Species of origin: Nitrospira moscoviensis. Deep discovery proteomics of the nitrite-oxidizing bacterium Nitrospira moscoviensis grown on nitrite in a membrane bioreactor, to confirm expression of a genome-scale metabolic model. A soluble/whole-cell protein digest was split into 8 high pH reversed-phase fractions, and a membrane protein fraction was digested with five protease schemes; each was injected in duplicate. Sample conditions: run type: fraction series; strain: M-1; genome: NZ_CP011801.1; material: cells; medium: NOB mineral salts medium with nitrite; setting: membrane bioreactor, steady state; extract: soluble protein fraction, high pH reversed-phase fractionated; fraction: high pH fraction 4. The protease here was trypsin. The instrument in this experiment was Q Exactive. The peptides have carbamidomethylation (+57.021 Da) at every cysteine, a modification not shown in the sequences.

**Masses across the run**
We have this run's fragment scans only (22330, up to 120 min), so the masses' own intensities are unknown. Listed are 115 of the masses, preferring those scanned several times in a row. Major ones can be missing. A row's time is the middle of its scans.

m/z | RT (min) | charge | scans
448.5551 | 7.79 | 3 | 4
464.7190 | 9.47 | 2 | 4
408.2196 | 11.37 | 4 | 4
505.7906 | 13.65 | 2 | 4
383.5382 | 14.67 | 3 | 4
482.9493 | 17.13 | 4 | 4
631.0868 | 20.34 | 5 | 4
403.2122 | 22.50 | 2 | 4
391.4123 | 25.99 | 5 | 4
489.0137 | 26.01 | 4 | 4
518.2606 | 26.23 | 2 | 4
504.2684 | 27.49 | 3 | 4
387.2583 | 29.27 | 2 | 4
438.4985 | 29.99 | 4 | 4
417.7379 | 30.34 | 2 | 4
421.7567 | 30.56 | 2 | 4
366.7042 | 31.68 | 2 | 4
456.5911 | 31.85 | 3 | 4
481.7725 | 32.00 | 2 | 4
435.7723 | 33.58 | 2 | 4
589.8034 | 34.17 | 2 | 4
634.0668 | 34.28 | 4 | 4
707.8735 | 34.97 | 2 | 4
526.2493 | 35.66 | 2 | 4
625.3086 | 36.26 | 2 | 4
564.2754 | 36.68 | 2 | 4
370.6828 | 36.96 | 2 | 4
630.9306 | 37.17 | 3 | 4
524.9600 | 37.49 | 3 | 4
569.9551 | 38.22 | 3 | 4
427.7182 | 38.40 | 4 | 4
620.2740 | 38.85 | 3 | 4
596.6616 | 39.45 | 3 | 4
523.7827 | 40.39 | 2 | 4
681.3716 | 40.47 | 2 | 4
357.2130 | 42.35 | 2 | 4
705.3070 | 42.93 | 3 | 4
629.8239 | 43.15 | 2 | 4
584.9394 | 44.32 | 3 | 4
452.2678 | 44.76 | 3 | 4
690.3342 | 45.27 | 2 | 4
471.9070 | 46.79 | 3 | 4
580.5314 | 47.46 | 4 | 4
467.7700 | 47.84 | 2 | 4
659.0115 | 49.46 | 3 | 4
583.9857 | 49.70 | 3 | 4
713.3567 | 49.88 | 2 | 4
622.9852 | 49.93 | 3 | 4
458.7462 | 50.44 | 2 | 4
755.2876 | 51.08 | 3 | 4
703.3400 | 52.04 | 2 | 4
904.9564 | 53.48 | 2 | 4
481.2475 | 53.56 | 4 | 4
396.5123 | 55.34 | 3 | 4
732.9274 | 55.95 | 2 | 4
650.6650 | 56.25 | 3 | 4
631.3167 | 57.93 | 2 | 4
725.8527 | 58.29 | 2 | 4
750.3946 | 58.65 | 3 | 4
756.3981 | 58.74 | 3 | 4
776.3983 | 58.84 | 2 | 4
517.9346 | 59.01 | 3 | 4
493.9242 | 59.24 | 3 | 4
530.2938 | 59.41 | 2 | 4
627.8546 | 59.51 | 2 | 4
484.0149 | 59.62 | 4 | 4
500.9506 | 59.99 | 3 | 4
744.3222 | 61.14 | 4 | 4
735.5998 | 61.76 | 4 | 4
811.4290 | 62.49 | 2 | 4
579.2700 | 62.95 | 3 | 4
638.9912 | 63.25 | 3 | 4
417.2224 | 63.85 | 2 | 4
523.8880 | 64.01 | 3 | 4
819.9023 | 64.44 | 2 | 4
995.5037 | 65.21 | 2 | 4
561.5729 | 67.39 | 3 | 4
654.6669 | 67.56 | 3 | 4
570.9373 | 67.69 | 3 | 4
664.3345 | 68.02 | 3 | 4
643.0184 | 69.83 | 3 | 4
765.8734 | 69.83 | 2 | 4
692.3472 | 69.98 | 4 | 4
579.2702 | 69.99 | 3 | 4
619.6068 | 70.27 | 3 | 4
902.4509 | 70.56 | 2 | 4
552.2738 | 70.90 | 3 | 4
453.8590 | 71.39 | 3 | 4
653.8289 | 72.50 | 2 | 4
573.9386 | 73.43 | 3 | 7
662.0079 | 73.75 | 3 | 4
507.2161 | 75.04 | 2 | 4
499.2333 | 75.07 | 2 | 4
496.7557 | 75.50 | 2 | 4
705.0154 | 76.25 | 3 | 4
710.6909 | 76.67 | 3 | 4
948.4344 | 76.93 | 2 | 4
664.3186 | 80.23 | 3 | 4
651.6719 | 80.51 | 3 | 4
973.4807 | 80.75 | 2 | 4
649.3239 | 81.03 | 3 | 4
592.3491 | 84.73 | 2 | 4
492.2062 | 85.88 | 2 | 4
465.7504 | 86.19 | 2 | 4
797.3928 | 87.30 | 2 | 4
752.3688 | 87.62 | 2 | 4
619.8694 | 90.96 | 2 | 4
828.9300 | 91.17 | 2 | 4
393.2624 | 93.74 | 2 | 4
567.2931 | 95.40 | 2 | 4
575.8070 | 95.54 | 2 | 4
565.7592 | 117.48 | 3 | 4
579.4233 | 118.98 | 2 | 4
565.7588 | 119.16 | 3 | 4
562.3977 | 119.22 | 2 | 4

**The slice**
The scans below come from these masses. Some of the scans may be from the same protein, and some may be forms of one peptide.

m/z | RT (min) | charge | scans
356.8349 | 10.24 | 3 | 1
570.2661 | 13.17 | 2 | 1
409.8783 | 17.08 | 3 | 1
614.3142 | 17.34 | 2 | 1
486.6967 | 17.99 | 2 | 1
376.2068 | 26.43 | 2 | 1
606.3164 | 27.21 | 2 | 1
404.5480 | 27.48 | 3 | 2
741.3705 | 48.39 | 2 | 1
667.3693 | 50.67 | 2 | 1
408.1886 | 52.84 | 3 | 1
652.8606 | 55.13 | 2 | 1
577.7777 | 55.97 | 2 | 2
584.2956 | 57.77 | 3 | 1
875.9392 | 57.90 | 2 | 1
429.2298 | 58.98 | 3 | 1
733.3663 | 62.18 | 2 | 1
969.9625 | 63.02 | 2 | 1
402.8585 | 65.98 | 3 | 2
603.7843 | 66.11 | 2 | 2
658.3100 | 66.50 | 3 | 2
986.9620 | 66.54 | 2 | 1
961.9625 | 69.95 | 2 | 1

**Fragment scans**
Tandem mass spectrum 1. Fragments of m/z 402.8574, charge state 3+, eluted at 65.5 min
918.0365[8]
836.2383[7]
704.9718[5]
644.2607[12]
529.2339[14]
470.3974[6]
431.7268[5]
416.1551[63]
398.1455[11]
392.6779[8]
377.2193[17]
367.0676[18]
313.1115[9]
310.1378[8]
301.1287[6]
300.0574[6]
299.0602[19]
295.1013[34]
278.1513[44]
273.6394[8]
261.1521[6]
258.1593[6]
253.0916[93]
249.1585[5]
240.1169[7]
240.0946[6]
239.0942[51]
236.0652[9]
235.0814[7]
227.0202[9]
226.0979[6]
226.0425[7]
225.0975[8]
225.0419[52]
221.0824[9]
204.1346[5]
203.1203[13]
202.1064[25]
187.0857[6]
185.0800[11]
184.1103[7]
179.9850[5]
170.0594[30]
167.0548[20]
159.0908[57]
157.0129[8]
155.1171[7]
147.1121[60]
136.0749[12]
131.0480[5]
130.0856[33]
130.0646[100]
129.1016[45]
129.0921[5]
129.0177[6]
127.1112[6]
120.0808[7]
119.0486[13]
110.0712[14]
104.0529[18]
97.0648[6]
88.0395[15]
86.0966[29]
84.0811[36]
Best match: DHYLDWVMK
Confidence: confident, 99%
Competing matches: n/a
Identified fragments: 84.0811 immonium K-17; 86.0966 immonium L/I; 88.0395 a1; 104.0529 immonium M; 110.0712 immonium H; 129.1016 y1-18; 130.0856 y1-17; 136.0749 immonium Y; 147.1121 y1; 159.0908 immonium W; 225.0975 a2; 235.0814 b2-18; 253.0916 b2; 273.6394 y4-17(2+); 278.1513 y2; 301.1287 internal HY; 377.2193 y3; 398.1455 b3-18; 416.1551 b3; 529.2339 b4; 644.2607 b5

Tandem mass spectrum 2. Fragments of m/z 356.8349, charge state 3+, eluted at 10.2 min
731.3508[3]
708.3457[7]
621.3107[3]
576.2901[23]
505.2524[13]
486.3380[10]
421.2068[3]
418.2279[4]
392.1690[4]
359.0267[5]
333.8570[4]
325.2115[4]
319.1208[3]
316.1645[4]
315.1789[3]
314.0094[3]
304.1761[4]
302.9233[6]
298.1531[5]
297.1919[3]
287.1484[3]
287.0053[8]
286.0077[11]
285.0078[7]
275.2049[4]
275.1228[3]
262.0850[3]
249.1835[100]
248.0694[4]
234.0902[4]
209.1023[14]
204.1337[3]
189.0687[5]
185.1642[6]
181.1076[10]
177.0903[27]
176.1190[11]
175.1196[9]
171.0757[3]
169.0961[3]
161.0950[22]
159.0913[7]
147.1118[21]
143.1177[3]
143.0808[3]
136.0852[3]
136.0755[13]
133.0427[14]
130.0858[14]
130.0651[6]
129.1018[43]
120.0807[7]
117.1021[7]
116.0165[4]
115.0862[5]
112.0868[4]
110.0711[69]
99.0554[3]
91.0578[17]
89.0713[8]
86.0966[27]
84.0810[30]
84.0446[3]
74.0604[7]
Best match: VCTSCWKK
Confidence: fairly confident, 90%
Competing matches: n/a
Identified fragments: 74.0604 y1(2+); 84.0810 immonium K-17; 129.1018 y1-18; 130.0858 y1-17; 133.0427 immonium C(cam); 147.1118 y1; 159.0913 immonium W; 275.2049 y2; 621.3107 y4; 708.3457 y5

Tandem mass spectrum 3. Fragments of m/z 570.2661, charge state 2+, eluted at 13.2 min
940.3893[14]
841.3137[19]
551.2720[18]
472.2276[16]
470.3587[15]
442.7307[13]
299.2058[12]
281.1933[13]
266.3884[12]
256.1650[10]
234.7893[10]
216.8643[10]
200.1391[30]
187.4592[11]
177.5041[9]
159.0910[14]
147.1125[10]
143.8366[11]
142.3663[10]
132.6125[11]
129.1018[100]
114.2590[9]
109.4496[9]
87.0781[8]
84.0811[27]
Best match: AKVCTSCWK
Confidence: fairly confident, 90%
Competing matches: n/a
Identified fragments: 84.0811 immonium K-17; 129.1018 y1-18; 147.1125 y1; 159.0910 immonium W; 200.1391 b2; 281.1933 b3-18; 299.2058 b3; 940.3893 y7

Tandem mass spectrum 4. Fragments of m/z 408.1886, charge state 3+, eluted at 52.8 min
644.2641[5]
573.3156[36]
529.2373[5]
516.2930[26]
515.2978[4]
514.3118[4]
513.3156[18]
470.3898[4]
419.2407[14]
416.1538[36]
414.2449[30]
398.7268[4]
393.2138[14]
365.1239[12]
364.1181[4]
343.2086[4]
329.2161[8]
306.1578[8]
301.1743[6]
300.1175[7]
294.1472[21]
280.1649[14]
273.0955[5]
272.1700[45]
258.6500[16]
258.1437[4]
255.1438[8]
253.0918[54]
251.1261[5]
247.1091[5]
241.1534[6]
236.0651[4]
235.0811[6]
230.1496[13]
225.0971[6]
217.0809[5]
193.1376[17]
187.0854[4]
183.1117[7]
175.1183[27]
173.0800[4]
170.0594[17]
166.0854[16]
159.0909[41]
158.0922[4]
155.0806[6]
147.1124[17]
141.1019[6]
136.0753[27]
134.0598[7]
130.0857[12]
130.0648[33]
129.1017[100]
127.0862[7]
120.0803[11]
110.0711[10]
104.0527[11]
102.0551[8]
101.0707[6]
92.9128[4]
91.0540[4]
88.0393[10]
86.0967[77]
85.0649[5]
Against scan 1, the neutral mass is about 15.99 Da heavier. Recurring here: that scan's b2, b3, b4, b5 and y1. Shifted by that mass: scan 1's y2 to 294.1472, y3 to 393.2138.
Best match: DHYLDWVM[Oxidation]K
Confidence: confident, 99%
Competing matches: n/a
Identified fragments: 86.0967 immonium L/I; 88.0393 a1; 104.0527 immonium M; 110.0711 immonium H; 129.1017 y1-18; 130.0857 y1-17; 136.0753 immonium Y; 147.1124 y1; 159.0909 immonium W; 225.0971 a2; 230.1496 y2-64; 235.0811 b2-18; 253.0918 b2; 294.1472 y2; 329.2161 y3-64; 393.2138 y3; 416.1538 b3; 515.2978 y4-64; 529.2373 b4; 644.2641 b5

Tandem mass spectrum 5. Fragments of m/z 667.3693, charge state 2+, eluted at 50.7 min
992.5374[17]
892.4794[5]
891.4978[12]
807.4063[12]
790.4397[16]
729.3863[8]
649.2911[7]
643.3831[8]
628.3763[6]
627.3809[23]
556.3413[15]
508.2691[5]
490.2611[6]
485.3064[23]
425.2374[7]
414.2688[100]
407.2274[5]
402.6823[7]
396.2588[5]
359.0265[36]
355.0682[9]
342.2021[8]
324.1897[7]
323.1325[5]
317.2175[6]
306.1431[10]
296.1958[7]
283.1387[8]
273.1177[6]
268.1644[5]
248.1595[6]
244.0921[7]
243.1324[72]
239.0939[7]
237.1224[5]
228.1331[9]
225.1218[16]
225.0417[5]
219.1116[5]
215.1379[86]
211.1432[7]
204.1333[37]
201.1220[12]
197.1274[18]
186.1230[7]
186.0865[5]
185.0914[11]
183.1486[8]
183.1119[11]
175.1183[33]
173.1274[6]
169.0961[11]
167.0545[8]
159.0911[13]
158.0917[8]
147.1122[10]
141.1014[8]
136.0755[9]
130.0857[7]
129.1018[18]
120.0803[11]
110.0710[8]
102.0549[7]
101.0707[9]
Best match: ELVTTYAAAPIGK
Confidence: confident, 99%
Competing matches: n/a
Identified fragments: 102.0549 a1; 129.1018 y1-18; 130.0857 y1-17; 136.0755 immonium Y; 141.1014 internal AP-28; 147.1122 y1; 169.0961 internal AP; 173.1274 internal VT-28; 183.1119 internal VT-18; 183.1486 internal PI-28; 186.1230 y2-18; 201.1220 internal VT; 204.1333 y2; 211.1432 internal PI; 215.1379 a2; 225.1218 b2-18; 243.1324 b2; 268.1644 internal PIG; 306.1431 internal YAA; 317.2175 y3; 324.1897 b3-18; 342.2021 b3; 396.2588 y4-18; 414.2688 y4; 425.2374 b4-18; 485.3064 y5; 556.3413 y6; 627.3809 y7; 790.4397 y8; 891.4978 y9; 992.5374 y10

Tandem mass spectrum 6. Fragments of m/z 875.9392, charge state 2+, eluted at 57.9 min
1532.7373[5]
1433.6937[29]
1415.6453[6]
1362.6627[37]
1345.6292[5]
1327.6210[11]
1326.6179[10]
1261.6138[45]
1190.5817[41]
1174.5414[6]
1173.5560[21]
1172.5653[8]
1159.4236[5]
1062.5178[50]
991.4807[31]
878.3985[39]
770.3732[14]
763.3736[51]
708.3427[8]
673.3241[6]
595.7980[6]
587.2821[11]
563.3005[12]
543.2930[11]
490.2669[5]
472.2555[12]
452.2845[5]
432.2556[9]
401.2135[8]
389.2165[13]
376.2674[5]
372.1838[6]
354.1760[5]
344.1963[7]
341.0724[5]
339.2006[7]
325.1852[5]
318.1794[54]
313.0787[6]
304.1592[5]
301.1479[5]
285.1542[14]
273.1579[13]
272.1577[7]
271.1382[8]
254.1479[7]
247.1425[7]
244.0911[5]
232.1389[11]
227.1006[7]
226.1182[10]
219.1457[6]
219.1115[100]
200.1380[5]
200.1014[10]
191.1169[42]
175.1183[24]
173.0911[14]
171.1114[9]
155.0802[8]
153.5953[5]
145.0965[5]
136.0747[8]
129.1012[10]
Best match: AFVATAQALDAEMKER
Confidence: confident, 99%
Competing matches: n/a
Identified fragments: 145.0965 internal AT-28; 155.0802 internal AT-18; 171.1114 internal VA; 173.0911 internal AT; 175.1183 y1; 191.1169 a2; 200.1014 internal AQ; 219.1115 b2; 247.1425 internal FV; 254.1479 internal VAT-18; 271.1382 internal AQA; 272.1577 internal VAT; 301.1479 internal TAQ; 304.1592 y2; 318.1794 b3; 372.1838 internal ATAQ; 389.2165 b4; 432.2556 y3; 472.2555 b5-18; 490.2669 b5; 543.2930 b6-18; 563.3005 y4; 587.2821 y10-17(2+); 595.7980 y10(2+); 673.3241 y12-17(2+); 708.3427 y13-18(2+); 763.3736 y6; 878.3985 y7; 991.4807 y8; 1062.5178 y9; 1172.5653 y10-18; 1173.5560 y10-17; 1190.5817 y10; 1261.6138 y11; 1345.6292 y12-17; 1362.6627 y12; 1433.6937 y13

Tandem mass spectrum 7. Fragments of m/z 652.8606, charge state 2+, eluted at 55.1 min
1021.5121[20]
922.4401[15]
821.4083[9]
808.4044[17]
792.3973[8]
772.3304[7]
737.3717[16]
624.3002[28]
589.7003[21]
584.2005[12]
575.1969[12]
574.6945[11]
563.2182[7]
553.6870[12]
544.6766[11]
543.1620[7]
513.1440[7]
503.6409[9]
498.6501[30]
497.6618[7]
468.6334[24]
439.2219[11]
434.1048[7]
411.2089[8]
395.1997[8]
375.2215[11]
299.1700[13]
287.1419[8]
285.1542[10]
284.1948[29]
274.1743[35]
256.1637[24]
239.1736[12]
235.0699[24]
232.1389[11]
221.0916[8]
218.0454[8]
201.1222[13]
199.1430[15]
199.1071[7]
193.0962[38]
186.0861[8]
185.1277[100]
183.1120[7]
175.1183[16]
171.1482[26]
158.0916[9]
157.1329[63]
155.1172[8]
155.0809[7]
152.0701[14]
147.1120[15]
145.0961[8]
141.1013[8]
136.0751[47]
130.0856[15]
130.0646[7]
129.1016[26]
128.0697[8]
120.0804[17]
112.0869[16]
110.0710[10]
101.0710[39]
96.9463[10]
Best match: ALVVNALGQYEK
Confidence: confident, 99%
Competing matches: n/a
Identified fragments: 101.0710 immonium Q; 129.1016 y1-18; 130.0856 y1-17; 136.0751 immonium Y; 147.1120 y1; 157.1329 a2; 185.1277 b2; 284.1948 b3; 285.1542 internal VNA; 299.1700 internal NAL; 439.2219 y3; 624.3002 y5; 737.3717 y6; 808.4044 y7; 922.4401 y8; 1021.5121 y9

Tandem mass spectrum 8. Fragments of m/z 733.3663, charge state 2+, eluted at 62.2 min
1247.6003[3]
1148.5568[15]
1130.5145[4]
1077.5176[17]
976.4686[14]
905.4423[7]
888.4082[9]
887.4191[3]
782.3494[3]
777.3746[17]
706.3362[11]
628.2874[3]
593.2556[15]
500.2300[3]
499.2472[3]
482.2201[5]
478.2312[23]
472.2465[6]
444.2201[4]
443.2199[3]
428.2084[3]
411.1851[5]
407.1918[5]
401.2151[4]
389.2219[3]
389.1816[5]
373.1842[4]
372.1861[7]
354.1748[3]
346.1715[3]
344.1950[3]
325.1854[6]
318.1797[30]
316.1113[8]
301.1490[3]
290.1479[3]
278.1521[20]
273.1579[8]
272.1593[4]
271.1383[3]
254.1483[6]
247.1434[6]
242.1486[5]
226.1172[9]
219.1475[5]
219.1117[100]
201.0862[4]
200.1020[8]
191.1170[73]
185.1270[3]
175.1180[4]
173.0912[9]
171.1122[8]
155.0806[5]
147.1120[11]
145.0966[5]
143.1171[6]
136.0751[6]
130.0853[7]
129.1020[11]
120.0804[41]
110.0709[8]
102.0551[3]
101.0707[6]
Relative to scan 6, this peptide measures about 285.15 Da lighter. Shared peaks include that scan's b2, b3 and b4. Moved by the same mass: that scan's y3 to 147.1120 (y1 here), y4 to 278.1521 (y2 here), y6 to 478.2312 (y4 here), y7 to 593.2556 (y5 here), y8 to 706.3362 (y6 here).
Best match: AFVATAQALDAEMK
Confidence: confident, 99%
Competing matches: n/a
Identified fragments: 101.0707 immonium Q; 102.0551 immonium E; 120.0804 immonium F; 129.1020 y1-18; 130.0853 y1-17; 143.1171 internal VA-28; 145.0966 internal AT-28; 147.1120 y1; 155.0806 internal AT-18; 171.1122 internal VA; 173.0912 internal AT; 185.1270 internal AL; 191.1170 a2; 200.1020 internal AQ; 201.0862 internal AE; 219.1117 b2; 219.1475 internal FV-28; 247.1434 internal FV; 254.1483 internal VAT-18; 271.1383 internal AQA; 272.1593 internal VAT; 278.1521 y2; 301.1490 internal TAQ; 316.1113 internal DAE; 318.1797 b3; 372.1861 internal ATAQ; 389.1816 y3-18; 389.2219 b4; 407.1918 y3; 428.2084 internal QALD; 444.2201 y8-18(2+); 472.2465 b5-18; 478.2312 y4; 593.2556 y5; 706.3362 y6; 777.3746 y7; 887.4191 y8-18; 888.4082 y8-17; 905.4423 y8; 976.4686 y9; 1077.5176 y10; 1148.5568 y11

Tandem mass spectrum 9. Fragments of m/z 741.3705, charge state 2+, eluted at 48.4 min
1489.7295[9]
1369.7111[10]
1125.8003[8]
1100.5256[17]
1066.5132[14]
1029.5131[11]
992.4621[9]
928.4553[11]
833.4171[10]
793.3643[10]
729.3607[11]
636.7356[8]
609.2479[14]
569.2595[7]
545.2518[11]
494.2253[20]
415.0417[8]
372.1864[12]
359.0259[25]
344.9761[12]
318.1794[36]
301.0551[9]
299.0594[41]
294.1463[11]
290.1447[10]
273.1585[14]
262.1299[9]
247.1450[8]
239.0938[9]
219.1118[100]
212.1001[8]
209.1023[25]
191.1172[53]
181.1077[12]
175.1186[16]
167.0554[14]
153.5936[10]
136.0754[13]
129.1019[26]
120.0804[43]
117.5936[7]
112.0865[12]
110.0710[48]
Against scan 8, this peptide measures about 16.01 Da heavier. Shared peaks include that scan's b2 and b3. Moved by the same mass: that scan's y7 to 793.3643, y9 to 992.4621.
Best match: AFVATAQALDAEM[Oxidation]K
Confidence: fairly confident, 90%
Competing matches: n/a
Identified fragments: 120.0804 immonium F; 129.1019 y1-18; 191.1172 a2; 219.1118 b2; 294.1463 y2; 318.1794 b3; 372.1864 internal ATAQ; 494.2253 y4; 545.2518 y5-64; 609.2479 y5; 793.3643 y7; 992.4621 y9; 1029.5131 y10-64

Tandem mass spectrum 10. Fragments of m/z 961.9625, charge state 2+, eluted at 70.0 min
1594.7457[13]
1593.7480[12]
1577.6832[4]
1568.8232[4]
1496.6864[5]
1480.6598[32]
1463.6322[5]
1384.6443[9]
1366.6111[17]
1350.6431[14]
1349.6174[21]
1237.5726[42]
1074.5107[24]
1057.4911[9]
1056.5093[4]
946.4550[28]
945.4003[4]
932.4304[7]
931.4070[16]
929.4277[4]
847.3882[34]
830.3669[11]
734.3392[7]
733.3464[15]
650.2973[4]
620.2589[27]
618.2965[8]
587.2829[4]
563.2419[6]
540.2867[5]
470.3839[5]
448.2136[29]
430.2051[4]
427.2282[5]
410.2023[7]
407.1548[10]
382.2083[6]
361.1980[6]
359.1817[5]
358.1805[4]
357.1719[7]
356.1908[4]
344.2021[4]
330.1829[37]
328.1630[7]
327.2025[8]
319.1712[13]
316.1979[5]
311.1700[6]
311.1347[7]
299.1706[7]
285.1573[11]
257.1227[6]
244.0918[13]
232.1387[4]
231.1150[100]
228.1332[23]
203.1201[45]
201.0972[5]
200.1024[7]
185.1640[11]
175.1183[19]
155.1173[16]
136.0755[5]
Best match: VMVINEYQVNLGDESGR
Confidence: confident, 99%
Competing matches: n/a
Identified fragments: 136.0755 immonium Y; 175.1183 y1; 203.1201 a2; 228.1332 internal IN; 231.1150 b2; 232.1387 y2; 244.0918 internal NE; 319.1712 y3; 327.2025 internal VIN; 330.1829 b3; 407.1548 internal NEY; 430.2051 y4-18; 448.2136 y4; 540.2867 b5-17; 563.2419 y5; 620.2589 y6; 733.3464 y7; 830.3669 y8-17; 847.3882 y8; 929.4277 y9-17; 946.4550 y9; 1056.5093 y10-18; 1057.4911 y10-17; 1074.5107 y10; 1237.5726 y11; 1366.6111 y12; 1463.6322 y13-17; 1480.6598 y13; 1593.7480 y14; 1594.7457 y14 13C

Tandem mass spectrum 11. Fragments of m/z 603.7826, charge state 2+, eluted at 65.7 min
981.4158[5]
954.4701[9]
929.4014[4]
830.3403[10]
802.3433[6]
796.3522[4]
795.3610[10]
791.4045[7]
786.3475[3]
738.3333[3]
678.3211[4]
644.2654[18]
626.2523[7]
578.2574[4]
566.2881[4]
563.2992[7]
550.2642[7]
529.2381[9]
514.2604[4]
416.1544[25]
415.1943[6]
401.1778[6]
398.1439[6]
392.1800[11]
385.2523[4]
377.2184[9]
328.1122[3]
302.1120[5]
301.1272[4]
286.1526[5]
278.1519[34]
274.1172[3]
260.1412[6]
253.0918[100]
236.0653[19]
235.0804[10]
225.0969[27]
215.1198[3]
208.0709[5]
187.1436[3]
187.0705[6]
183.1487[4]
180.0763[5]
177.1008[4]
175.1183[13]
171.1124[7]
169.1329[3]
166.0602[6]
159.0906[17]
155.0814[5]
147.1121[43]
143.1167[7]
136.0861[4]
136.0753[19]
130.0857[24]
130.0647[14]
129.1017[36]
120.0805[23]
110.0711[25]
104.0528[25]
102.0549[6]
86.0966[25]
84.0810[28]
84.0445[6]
The same neutral mass as scan 1, at another charge and at about the same time. The peaks in common include that scan's b2, b3, b4, b5, y1, y2 and y3.
Best match: DHYLDWVMK
Confidence: confident, 99%
Competing matches: n/a
Identified fragments: 84.0810 immonium K-17; 86.0966 immonium L/I; 104.0528 immonium M; 110.0711 immonium H; 129.1017 y1-18; 130.0857 y1-17; 136.0753 immonium Y; 147.1121 y1; 159.0906 immonium W; 225.0969 a2; 235.0804 b2-18; 253.0918 b2; 260.1412 y2-18; 274.1172 internal DW-28; 278.1519 y2; 286.1526 internal WV; 301.1272 internal HY; 302.1120 internal DW; 377.2184 y3; 392.1800 internal YLD; 398.1439 b3-18; 401.1778 internal DWV; 415.1943 internal LDW; 416.1544 b3; 514.2604 internal LDWV; 529.2381 b4; 563.2992 y4; 578.2574 internal YLDW; 626.2523 b5-18; 644.2654 b5; 678.3211 y5; 791.4045 y6; 802.3433 a6; 830.3403 b6; 929.4014 b7; 954.4701 y7

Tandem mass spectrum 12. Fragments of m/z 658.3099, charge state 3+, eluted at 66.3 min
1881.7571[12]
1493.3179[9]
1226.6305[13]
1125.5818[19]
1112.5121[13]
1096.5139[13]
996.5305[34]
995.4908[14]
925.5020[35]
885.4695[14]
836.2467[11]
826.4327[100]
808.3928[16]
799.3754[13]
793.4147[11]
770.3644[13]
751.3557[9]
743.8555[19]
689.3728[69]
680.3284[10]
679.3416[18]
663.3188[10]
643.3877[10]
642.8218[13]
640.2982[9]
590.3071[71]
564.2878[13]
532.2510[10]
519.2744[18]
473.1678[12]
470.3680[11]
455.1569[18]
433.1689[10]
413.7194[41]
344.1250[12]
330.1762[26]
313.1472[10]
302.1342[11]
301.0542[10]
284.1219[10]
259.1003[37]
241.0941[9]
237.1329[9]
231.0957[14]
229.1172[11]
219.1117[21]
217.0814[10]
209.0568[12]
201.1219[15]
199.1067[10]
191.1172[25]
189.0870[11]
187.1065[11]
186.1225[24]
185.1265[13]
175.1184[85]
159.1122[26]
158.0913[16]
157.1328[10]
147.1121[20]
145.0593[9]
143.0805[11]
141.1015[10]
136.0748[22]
Best match: GSNVEEMTEAVHVACAIR
Confidence: confident, 99%
Competing matches: n/a
Identified fragments: 145.0593 b2; 157.1328 internal AI-28; 158.0913 y1-17; 175.1184 y1; 185.1265 internal AI; 201.1219 internal VE-28; 229.1172 internal VE; 231.0957 internal TE; 237.1329 internal VH; 241.0941 b3-18; 259.1003 b3; 284.1219 internal TEA-18; 302.1342 internal TEA; 413.7194 y7(2+); 519.2744 y4; 590.3071 y5; 679.3416 y12(2+); 689.3728 y6; 743.8555 y13(2+); 799.3754 y14-18(2+); 808.3928 y14(2+); 826.4327 y7; 925.5020 y8; 996.5305 y9; 1125.5818 y10; 1226.6305 y11

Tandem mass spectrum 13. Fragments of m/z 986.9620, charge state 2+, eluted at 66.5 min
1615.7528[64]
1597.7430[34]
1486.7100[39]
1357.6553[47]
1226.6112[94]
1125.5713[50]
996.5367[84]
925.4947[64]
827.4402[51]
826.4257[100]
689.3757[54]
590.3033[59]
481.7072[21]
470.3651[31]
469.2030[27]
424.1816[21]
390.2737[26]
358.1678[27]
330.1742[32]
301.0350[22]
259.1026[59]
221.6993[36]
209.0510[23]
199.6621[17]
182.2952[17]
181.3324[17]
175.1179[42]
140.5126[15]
Same neutral mass as scan 12, in a different charge state and at about the same time. The peaks in common include that scan's y1, y5, y6, y7, y8, y9, y10 and y11.
Best match: GSNVEEMTEAVHVACAIR
Confidence: confident, 99%
Competing matches: n/a
Identified fragments: 175.1179 y1; 259.1026 b3; 330.1742 a4; 358.1678 b4; 469.2030 b5-18; 590.3033 y5; 689.3757 y6; 826.4257 y7; 925.4947 y8; 996.5367 y9; 1125.5713 y10; 1226.6112 y11; 1357.6553 y12; 1486.7100 y13; 1597.7430 y14-18; 1615.7528 y14

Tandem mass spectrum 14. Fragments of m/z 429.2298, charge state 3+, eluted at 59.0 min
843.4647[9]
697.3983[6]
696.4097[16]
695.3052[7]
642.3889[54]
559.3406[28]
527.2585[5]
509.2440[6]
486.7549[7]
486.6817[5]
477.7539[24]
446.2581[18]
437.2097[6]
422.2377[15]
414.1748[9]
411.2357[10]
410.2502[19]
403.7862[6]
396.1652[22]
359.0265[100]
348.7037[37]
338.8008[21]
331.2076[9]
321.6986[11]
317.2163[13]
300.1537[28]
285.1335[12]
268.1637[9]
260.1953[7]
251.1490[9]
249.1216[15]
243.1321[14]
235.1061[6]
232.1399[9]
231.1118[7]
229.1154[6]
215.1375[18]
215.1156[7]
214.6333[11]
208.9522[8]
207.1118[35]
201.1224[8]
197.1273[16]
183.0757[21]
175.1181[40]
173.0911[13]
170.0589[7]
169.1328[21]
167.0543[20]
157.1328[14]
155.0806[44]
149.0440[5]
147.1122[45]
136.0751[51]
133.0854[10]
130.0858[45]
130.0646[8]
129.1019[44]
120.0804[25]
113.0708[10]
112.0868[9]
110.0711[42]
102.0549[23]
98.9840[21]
Best match: EAIEFHLEGLK
Confidence: confident, 99%
Competing matches: n/a
Identified fragments: 102.0549 a1; 110.0711 immonium H; 120.0804 immonium F; 129.1019 y1-18; 130.0858 y1-17; 147.1122 y1; 173.0911 a2; 183.0757 b2-18; 260.1953 y2; 300.1537 internal LEG; 317.2163 y3; 348.7037 y6(2+); 396.1652 internal EFH-18; 414.1748 internal EFH; 422.2377 y7(2+); 437.2097 internal HLEG; 446.2581 y4; 477.7539 y8-18(2+); 486.7549 y8(2+); 527.2585 internal IEFH; 559.3406 y5; 843.4647 y7

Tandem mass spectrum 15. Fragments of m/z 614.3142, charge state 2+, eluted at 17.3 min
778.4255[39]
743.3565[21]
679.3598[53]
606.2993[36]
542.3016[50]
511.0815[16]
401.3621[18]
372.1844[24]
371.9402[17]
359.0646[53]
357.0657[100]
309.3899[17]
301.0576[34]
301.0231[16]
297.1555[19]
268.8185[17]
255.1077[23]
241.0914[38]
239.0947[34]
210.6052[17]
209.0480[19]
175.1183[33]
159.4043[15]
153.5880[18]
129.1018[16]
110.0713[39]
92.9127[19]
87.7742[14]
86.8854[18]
Best match: GGASLVHGVQM[Oxidation]R
Confidence: fairly confident, 90%
Competing matches: n/a
Identified fragments: 110.0713 immonium H; 175.1183 y1; 255.1077 b4-18; 372.1844 y6(2+); 542.3016 y5-64; 606.2993 y5; 679.3598 b8; 743.3565 y6; 778.4255 b9

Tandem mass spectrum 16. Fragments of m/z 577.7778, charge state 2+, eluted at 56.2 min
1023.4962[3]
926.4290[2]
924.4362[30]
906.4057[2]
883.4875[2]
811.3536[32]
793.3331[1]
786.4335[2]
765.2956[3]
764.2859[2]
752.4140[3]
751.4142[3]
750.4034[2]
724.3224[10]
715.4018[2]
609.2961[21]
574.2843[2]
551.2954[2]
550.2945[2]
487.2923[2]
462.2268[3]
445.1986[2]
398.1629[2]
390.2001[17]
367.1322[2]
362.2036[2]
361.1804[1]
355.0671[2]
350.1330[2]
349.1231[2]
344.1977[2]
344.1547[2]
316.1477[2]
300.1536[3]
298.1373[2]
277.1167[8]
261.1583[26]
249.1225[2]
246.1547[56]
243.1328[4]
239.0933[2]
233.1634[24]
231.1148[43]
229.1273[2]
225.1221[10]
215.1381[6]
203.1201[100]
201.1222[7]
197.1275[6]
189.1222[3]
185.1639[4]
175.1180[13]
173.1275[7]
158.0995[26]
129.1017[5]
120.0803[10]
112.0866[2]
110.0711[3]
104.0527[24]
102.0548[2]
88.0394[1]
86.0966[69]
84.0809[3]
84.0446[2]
Best match: MVISDFTDAR
Confidence: confident, 99%
Competing matches: n/a
Identified fragments: 86.0966 immonium L/I; 88.0394 immonium D; 104.0527 immonium M; 112.0866 immonium R-17; 120.0803 immonium F; 173.1275 internal IS-28; 175.1180 y1; 201.1222 internal IS; 203.1201 a2; 229.1273 y2-17; 231.1148 b2; 246.1547 y2; 249.1225 internal FT; 298.1373 internal ISD-18; 316.1477 internal ISD; 344.1547 y3-17; 344.1977 b3; 350.1330 internal SDF; 361.1804 y3; 445.1986 y4-17; 462.2268 y4; 609.2961 y5; 724.3224 y6; 811.3536 y7; 924.4362 y8; 1023.4962 y9

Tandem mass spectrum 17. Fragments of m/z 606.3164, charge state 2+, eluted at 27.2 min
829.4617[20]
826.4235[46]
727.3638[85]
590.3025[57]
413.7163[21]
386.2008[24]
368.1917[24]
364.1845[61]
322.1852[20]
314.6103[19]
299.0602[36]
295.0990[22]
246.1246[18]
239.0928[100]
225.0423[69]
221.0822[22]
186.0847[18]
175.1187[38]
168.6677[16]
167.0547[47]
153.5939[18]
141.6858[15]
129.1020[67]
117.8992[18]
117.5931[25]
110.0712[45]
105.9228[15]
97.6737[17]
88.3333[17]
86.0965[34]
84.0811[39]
Relative to scan 15, this peptide measures about 16.00 Da lighter. Shared peaks include that scan's y1. Moved by the same mass, divided by the ion's charge: that scan's y5 to 590.3025, y6 to 727.3638, y6(2+) to 364.1845.
Best match: GGASLVHGVQMR
Confidence: fairly confident, 90%
Competing matches: n/a
Identified fragments: 86.0965 immonium L/I; 110.0712 immonium H; 175.1187 y1; 186.0847 b3; 364.1845 y6(2+); 368.1917 b5-18; 386.2008 b5; 413.7163 y7(2+); 590.3025 y5; 727.3638 y6; 826.4235 y7

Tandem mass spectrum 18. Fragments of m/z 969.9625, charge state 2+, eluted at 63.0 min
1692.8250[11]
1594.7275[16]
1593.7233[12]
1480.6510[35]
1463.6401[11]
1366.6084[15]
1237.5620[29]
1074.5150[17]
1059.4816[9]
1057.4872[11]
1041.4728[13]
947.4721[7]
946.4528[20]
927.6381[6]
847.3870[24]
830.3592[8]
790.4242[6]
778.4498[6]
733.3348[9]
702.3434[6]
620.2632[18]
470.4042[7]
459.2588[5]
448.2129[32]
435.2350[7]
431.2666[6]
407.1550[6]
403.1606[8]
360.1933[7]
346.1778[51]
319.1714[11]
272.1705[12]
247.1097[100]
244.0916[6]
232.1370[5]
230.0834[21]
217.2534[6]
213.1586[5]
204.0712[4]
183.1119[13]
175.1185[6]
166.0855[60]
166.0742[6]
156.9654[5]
Compared with scan 10, this peptide measures about 16.00 Da heavier. The peaks in common include scan 10's y7, y8, y9, y10, y11, y12, y13 and y14. Shifted by that mass: that scan's b2 to 247.1097, b3 to 346.1778.
Best match: VM[Oxidation]VINEYQVNLGDESGR
Confidence: confident, 99%
Competing matches: n/a
Identified fragments: 175.1185 y1; 183.1119 b2-64; 213.1586 internal VI; 232.1370 y2; 244.0916 internal NE; 247.1097 b2; 319.1714 y3; 346.1778 b3; 360.1933 internal M[Oxidation]VI; 407.1550 internal NEY; 431.2666 a4; 448.2129 y4; 459.2588 b4; 620.2632 y6; 702.3434 b6; 733.3348 y7; 830.3592 y8-17; 847.3870 y8; 946.4528 y9; 1057.4872 y10-17; 1074.5150 y10; 1237.5620 y11; 1366.6084 y12; 1463.6401 y13-17; 1480.6510 y13; 1593.7233 y14; 1594.7275 y14 13C; 1692.8250 y15

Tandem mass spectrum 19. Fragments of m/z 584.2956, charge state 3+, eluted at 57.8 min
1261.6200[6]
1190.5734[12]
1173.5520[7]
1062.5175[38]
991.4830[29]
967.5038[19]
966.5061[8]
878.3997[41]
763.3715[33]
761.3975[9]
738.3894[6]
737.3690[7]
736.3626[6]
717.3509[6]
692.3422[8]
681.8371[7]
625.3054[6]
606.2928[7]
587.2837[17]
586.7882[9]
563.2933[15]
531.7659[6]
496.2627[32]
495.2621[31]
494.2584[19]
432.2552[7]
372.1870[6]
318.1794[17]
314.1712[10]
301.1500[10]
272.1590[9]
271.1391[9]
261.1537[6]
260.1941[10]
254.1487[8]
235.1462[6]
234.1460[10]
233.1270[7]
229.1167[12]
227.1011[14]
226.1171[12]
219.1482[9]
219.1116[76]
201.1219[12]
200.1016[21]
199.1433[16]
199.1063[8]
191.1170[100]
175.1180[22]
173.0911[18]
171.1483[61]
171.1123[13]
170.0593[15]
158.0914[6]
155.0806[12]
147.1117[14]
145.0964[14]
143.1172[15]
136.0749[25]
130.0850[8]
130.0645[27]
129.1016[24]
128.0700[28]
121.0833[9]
The same neutral mass as scan 6, in a different charge state and at about the same time. Recurring here: scan 6's y3, y4, y6, y7, y8, y9, y10 and y11.
Best match: AFVATAQALDAEMKER
Confidence: confident, 99%
Competing matches: n/a
Identified fragments: 143.1172 internal VA-28; 145.0964 internal AT-28; 155.0806 internal AT-18; 158.0914 y1-17; 171.1123 internal VA; 173.0911 internal AT; 175.1180 y1; 191.1170 a2; 200.1016 internal AQ; 201.1219 internal LD-28; 219.1116 b2; 229.1167 internal LD; 254.1487 internal VAT-18; 271.1391 internal AQA; 272.1590 internal VAT; 301.1500 internal TAQ; 318.1794 b3; 372.1870 internal ATAQ; 432.2552 y3; 531.7659 y9(2+); 563.2933 y4; 586.7882 y10-18(2+); 587.2837 y10-17(2+); 681.8371 y12(2+); 692.3422 y5; 717.3509 y13(2+); 763.3715 y6; 878.3997 y7; 991.4830 y8; 1062.5175 y9; 1173.5520 y10-17; 1190.5734 y10; 1261.6200 y11

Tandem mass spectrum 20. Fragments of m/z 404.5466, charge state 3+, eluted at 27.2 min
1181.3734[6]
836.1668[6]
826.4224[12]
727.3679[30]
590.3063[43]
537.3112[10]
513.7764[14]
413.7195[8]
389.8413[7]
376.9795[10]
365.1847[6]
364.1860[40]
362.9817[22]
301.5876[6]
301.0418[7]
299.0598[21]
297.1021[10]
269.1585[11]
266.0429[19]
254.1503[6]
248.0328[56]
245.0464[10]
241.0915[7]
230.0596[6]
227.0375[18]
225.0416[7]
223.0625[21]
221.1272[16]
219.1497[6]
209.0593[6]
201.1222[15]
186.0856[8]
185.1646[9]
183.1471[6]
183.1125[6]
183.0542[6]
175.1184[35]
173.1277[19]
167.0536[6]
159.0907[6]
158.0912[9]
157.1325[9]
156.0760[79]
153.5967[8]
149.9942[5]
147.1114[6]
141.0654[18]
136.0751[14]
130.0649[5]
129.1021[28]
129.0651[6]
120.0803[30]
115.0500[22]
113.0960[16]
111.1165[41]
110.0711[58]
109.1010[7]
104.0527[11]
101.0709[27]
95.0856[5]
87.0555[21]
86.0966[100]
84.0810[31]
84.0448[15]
The same neutral mass as scan 17, at another charge and at about the same time. The peaks in common include that scan's b3, y1, y5, y6, y6(2+) and y7(2+).
Best match: GGASLVHGVQMR
Confidence: confident, 99%
Competing matches: n/a
Identified fragments: 84.0448 immonium Q-17; 86.0966 immonium L/I; 87.0555 a2; 101.0709 immonium Q; 104.0527 immonium M; 110.0711 immonium H; 115.0500 b2; 158.0912 a3; 175.1184 y1; 186.0856 b3; 364.1860 y6(2+); 413.7195 y7(2+); 513.7764 y9(2+); 590.3063 y5; 727.3679 y6

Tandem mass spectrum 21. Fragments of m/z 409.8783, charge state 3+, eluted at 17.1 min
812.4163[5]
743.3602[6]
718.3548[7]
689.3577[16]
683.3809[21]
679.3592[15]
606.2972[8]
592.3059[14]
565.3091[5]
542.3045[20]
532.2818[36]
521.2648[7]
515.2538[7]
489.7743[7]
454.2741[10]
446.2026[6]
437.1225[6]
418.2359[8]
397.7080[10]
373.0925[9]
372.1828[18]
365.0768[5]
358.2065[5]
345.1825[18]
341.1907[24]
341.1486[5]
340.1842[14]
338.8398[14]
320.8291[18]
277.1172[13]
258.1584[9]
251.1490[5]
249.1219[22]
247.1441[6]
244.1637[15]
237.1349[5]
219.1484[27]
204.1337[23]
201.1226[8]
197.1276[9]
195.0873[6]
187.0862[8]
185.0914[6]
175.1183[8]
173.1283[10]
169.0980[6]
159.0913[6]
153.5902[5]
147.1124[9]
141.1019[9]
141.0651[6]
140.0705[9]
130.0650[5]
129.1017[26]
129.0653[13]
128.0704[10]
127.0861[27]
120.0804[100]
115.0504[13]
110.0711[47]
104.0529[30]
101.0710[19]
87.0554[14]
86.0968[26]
The same neutral mass as scan 15, in a different charge state and at about the same time. Shared peaks include scan 15's b8, y1, y5, y6 and y6(2+).
Best match: GGASLVHGVQM[Oxidation]R
Confidence: fairly confident, 90%
Competing matches: n/a
Identified fragments: 86.0968 immonium L/I; 87.0554 a2; 101.0710 immonium Q; 104.0529 immonium M; 110.0711 immonium H; 115.0504 b2; 175.1183 y1; 340.1842 b8(2+); 372.1828 y6(2+); 542.3045 y5-64; 606.2972 y5; 679.3592 b8; 743.3602 y6

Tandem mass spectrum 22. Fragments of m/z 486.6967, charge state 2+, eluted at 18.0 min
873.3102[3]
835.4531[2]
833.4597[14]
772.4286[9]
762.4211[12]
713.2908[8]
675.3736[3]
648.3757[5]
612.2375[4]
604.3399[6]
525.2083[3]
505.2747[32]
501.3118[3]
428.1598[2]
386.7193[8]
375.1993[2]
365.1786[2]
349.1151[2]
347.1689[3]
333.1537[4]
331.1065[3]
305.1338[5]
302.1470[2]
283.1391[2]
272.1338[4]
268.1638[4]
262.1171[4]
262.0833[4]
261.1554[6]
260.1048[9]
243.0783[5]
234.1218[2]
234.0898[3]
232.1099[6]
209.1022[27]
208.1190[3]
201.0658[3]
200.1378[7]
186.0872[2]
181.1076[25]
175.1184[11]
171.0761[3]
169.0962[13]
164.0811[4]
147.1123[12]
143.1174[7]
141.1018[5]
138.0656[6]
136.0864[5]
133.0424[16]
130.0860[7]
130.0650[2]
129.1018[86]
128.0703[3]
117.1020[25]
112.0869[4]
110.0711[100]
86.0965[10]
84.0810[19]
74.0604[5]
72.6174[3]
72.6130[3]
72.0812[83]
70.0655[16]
Relative to scan 2, the neutral mass is about 96.10 Da lighter. Recurring here: that scan's y1. Shifted by that mass: scan 2's y4 to 525.2083 (y3 here), y5 to 612.2375 (y4 here).
Best match: VCTSCW[Dioxidation]K
Confidence: leaning, 75%
Competing matches: something unlisted (doubtful, 25%)
Identified fragments: 72.0812 immonium V; 74.0604 immonium T; 84.0810 immonium K-17; 129.1018 y1-18; 130.0860 y1-17; 133.0424 immonium C(cam); 147.1123 y1; 232.1099 a2; 260.1048 b2; 331.1065 internal CTS-18; 333.1537 a3; 347.1689 y2-18; 349.1151 internal CTS; 365.1786 y2; 428.1598 y6-18(2+); 525.2083 y3; 612.2375 y4; 713.2908 y5; 873.3102 y6

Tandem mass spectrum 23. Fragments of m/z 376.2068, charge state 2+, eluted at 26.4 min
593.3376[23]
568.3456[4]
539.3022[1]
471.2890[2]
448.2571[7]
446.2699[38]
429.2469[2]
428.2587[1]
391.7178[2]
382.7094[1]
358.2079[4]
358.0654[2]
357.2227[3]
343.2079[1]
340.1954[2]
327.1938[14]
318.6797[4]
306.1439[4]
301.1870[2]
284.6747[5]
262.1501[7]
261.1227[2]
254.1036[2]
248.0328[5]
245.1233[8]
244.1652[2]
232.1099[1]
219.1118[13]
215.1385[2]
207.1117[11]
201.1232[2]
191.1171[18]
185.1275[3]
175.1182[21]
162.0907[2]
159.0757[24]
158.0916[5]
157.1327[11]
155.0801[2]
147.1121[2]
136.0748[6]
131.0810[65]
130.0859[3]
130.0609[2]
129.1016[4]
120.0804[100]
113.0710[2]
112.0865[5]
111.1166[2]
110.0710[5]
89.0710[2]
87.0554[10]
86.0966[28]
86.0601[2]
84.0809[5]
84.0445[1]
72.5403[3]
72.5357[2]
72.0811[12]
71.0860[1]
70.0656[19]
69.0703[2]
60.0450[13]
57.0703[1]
Best match: SAFALSR
Confidence: fairly confident, 85%
Competing matches: something unlisted (doubtful, 15%)
Identified fragments: 60.0450 a1; 86.0966 immonium L/I; 112.0865 immonium R-17; 120.0804 immonium F; 131.0810 a2; 157.1327 internal AL-28; 158.0916 y1-17; 159.0757 b2; 175.1182 y1; 185.1275 internal AL; 191.1171 internal AF-28; 201.1232 internal LS; 219.1118 internal AF; 245.1233 y2-17; 262.1501 y2; 306.1439 b3; 357.2227 y3-18; 358.2079 y3-17; 428.2587 y4-18; 429.2469 y4-17; 446.2699 y4; 593.3376 y5

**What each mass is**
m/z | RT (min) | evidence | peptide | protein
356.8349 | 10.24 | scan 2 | VCTSCWKK | Putative Fe(2+)-trafficking protein YggX (A0A0K2GB59)
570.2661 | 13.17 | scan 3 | AKVCTSCWK | Putative Fe(2+)-trafficking protein YggX (A0A0K2GB59)
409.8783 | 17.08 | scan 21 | GGASLVHGVQM[Oxidation]R | 4-carboxymuconolactone decarboxylase (A0A0K2G6C1)
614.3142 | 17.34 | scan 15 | GGASLVHGVQM[Oxidation]R | 4-carboxymuconolactone decarboxylase (A0A0K2G6C1)
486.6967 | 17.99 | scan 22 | VCTSCW[Dioxidation]K (uncertain) | Putative Fe(2+)-trafficking protein YggX (A0A0K2GB59), if the peptide is right
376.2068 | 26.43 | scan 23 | SAFALSR | cobP
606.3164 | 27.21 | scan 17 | GGASLVHGVQMR | 4-carboxymuconolactone decarboxylase (A0A0K2G6C1)
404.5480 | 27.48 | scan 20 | GGASLVHGVQMR | 4-carboxymuconolactone decarboxylase (A0A0K2G6C1)
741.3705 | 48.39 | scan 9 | AFVATAQALDAEM[Oxidation]K | cobP
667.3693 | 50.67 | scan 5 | ELVTTYAAAPIGK | Gamma-glutamylcyclotransferase (A0A0K2GB37)
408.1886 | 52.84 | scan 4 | DHYLDWVM[Oxidation]K | Gamma-glutamylcyclotransferase (A0A0K2GB37)
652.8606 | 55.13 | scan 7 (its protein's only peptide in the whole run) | ALVVNALGQYEK | Protein argonaute (A0A0K2GGQ5) (rests on one peptide)
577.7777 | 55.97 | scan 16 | MVISDFTDAR | Lipoprotein (A0A0K2GBP1)
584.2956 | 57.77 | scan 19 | AFVATAQALDAEMKER | cobP
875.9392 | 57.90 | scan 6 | AFVATAQALDAEMKER | cobP
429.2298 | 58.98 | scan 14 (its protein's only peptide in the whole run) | EAIEFHLEGLK | HicB-like antitoxin of toxin-antitoxin system domain-containing protein (A0A0K2GIF7) (rests on one peptide)
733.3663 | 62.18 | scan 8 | AFVATAQALDAEMK | cobP
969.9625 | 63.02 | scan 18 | VM[Oxidation]VINEYQVNLGDESGR | Putative Fe(2+)-trafficking protein YggX (A0A0K2GB59)
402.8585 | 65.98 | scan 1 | DHYLDWVMK | Gamma-glutamylcyclotransferase (A0A0K2GB37)
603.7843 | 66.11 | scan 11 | DHYLDWVMK | Gamma-glutamylcyclotransferase (A0A0K2GB37)
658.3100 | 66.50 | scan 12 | GSNVEEMTEAVHVACAIR | 4-carboxymuconolactone decarboxylase (A0A0K2G6C1)
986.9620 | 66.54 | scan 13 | GSNVEEMTEAVHVACAIR | 4-carboxymuconolactone decarboxylase (A0A0K2G6C1)
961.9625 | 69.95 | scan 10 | VMVINEYQVNLGDESGR | Putative Fe(2+)-trafficking protein YggX (A0A0K2GB59)

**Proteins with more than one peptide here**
- Scans 1, 4, 5 and 11: 2 peptides of Gamma-glutamylcyclotransferase (NITMOv2_1740, A0A0K2GB37). These scans cover residues 101-113 and 118-126 of its 147 residues.
- Scans 2, 3, 10 and 18: 3 peptides of Putative Fe(2+)-trafficking protein YggX (NITMOv2_1765, A0A0K2GB59). These scans cover residues 31-40 and 46-62 of its 93 residues. Scan 22 may belong here too.
- Scans 6, 8, 9, 19 and 23: 3 peptides of Adenosylcobinamide kinase (cobP, A0A0K2GAN4). These scans cover residues 19-25 and 34-49 of its 187 residues.
- Scans 12, 13, 15, 17, 20 and 21: 2 peptides of 4-carboxymuconolactone decarboxylase (NITMOv2_0039, A0A0K2G6C1). These scans cover residues 73-102 of its 110 residues.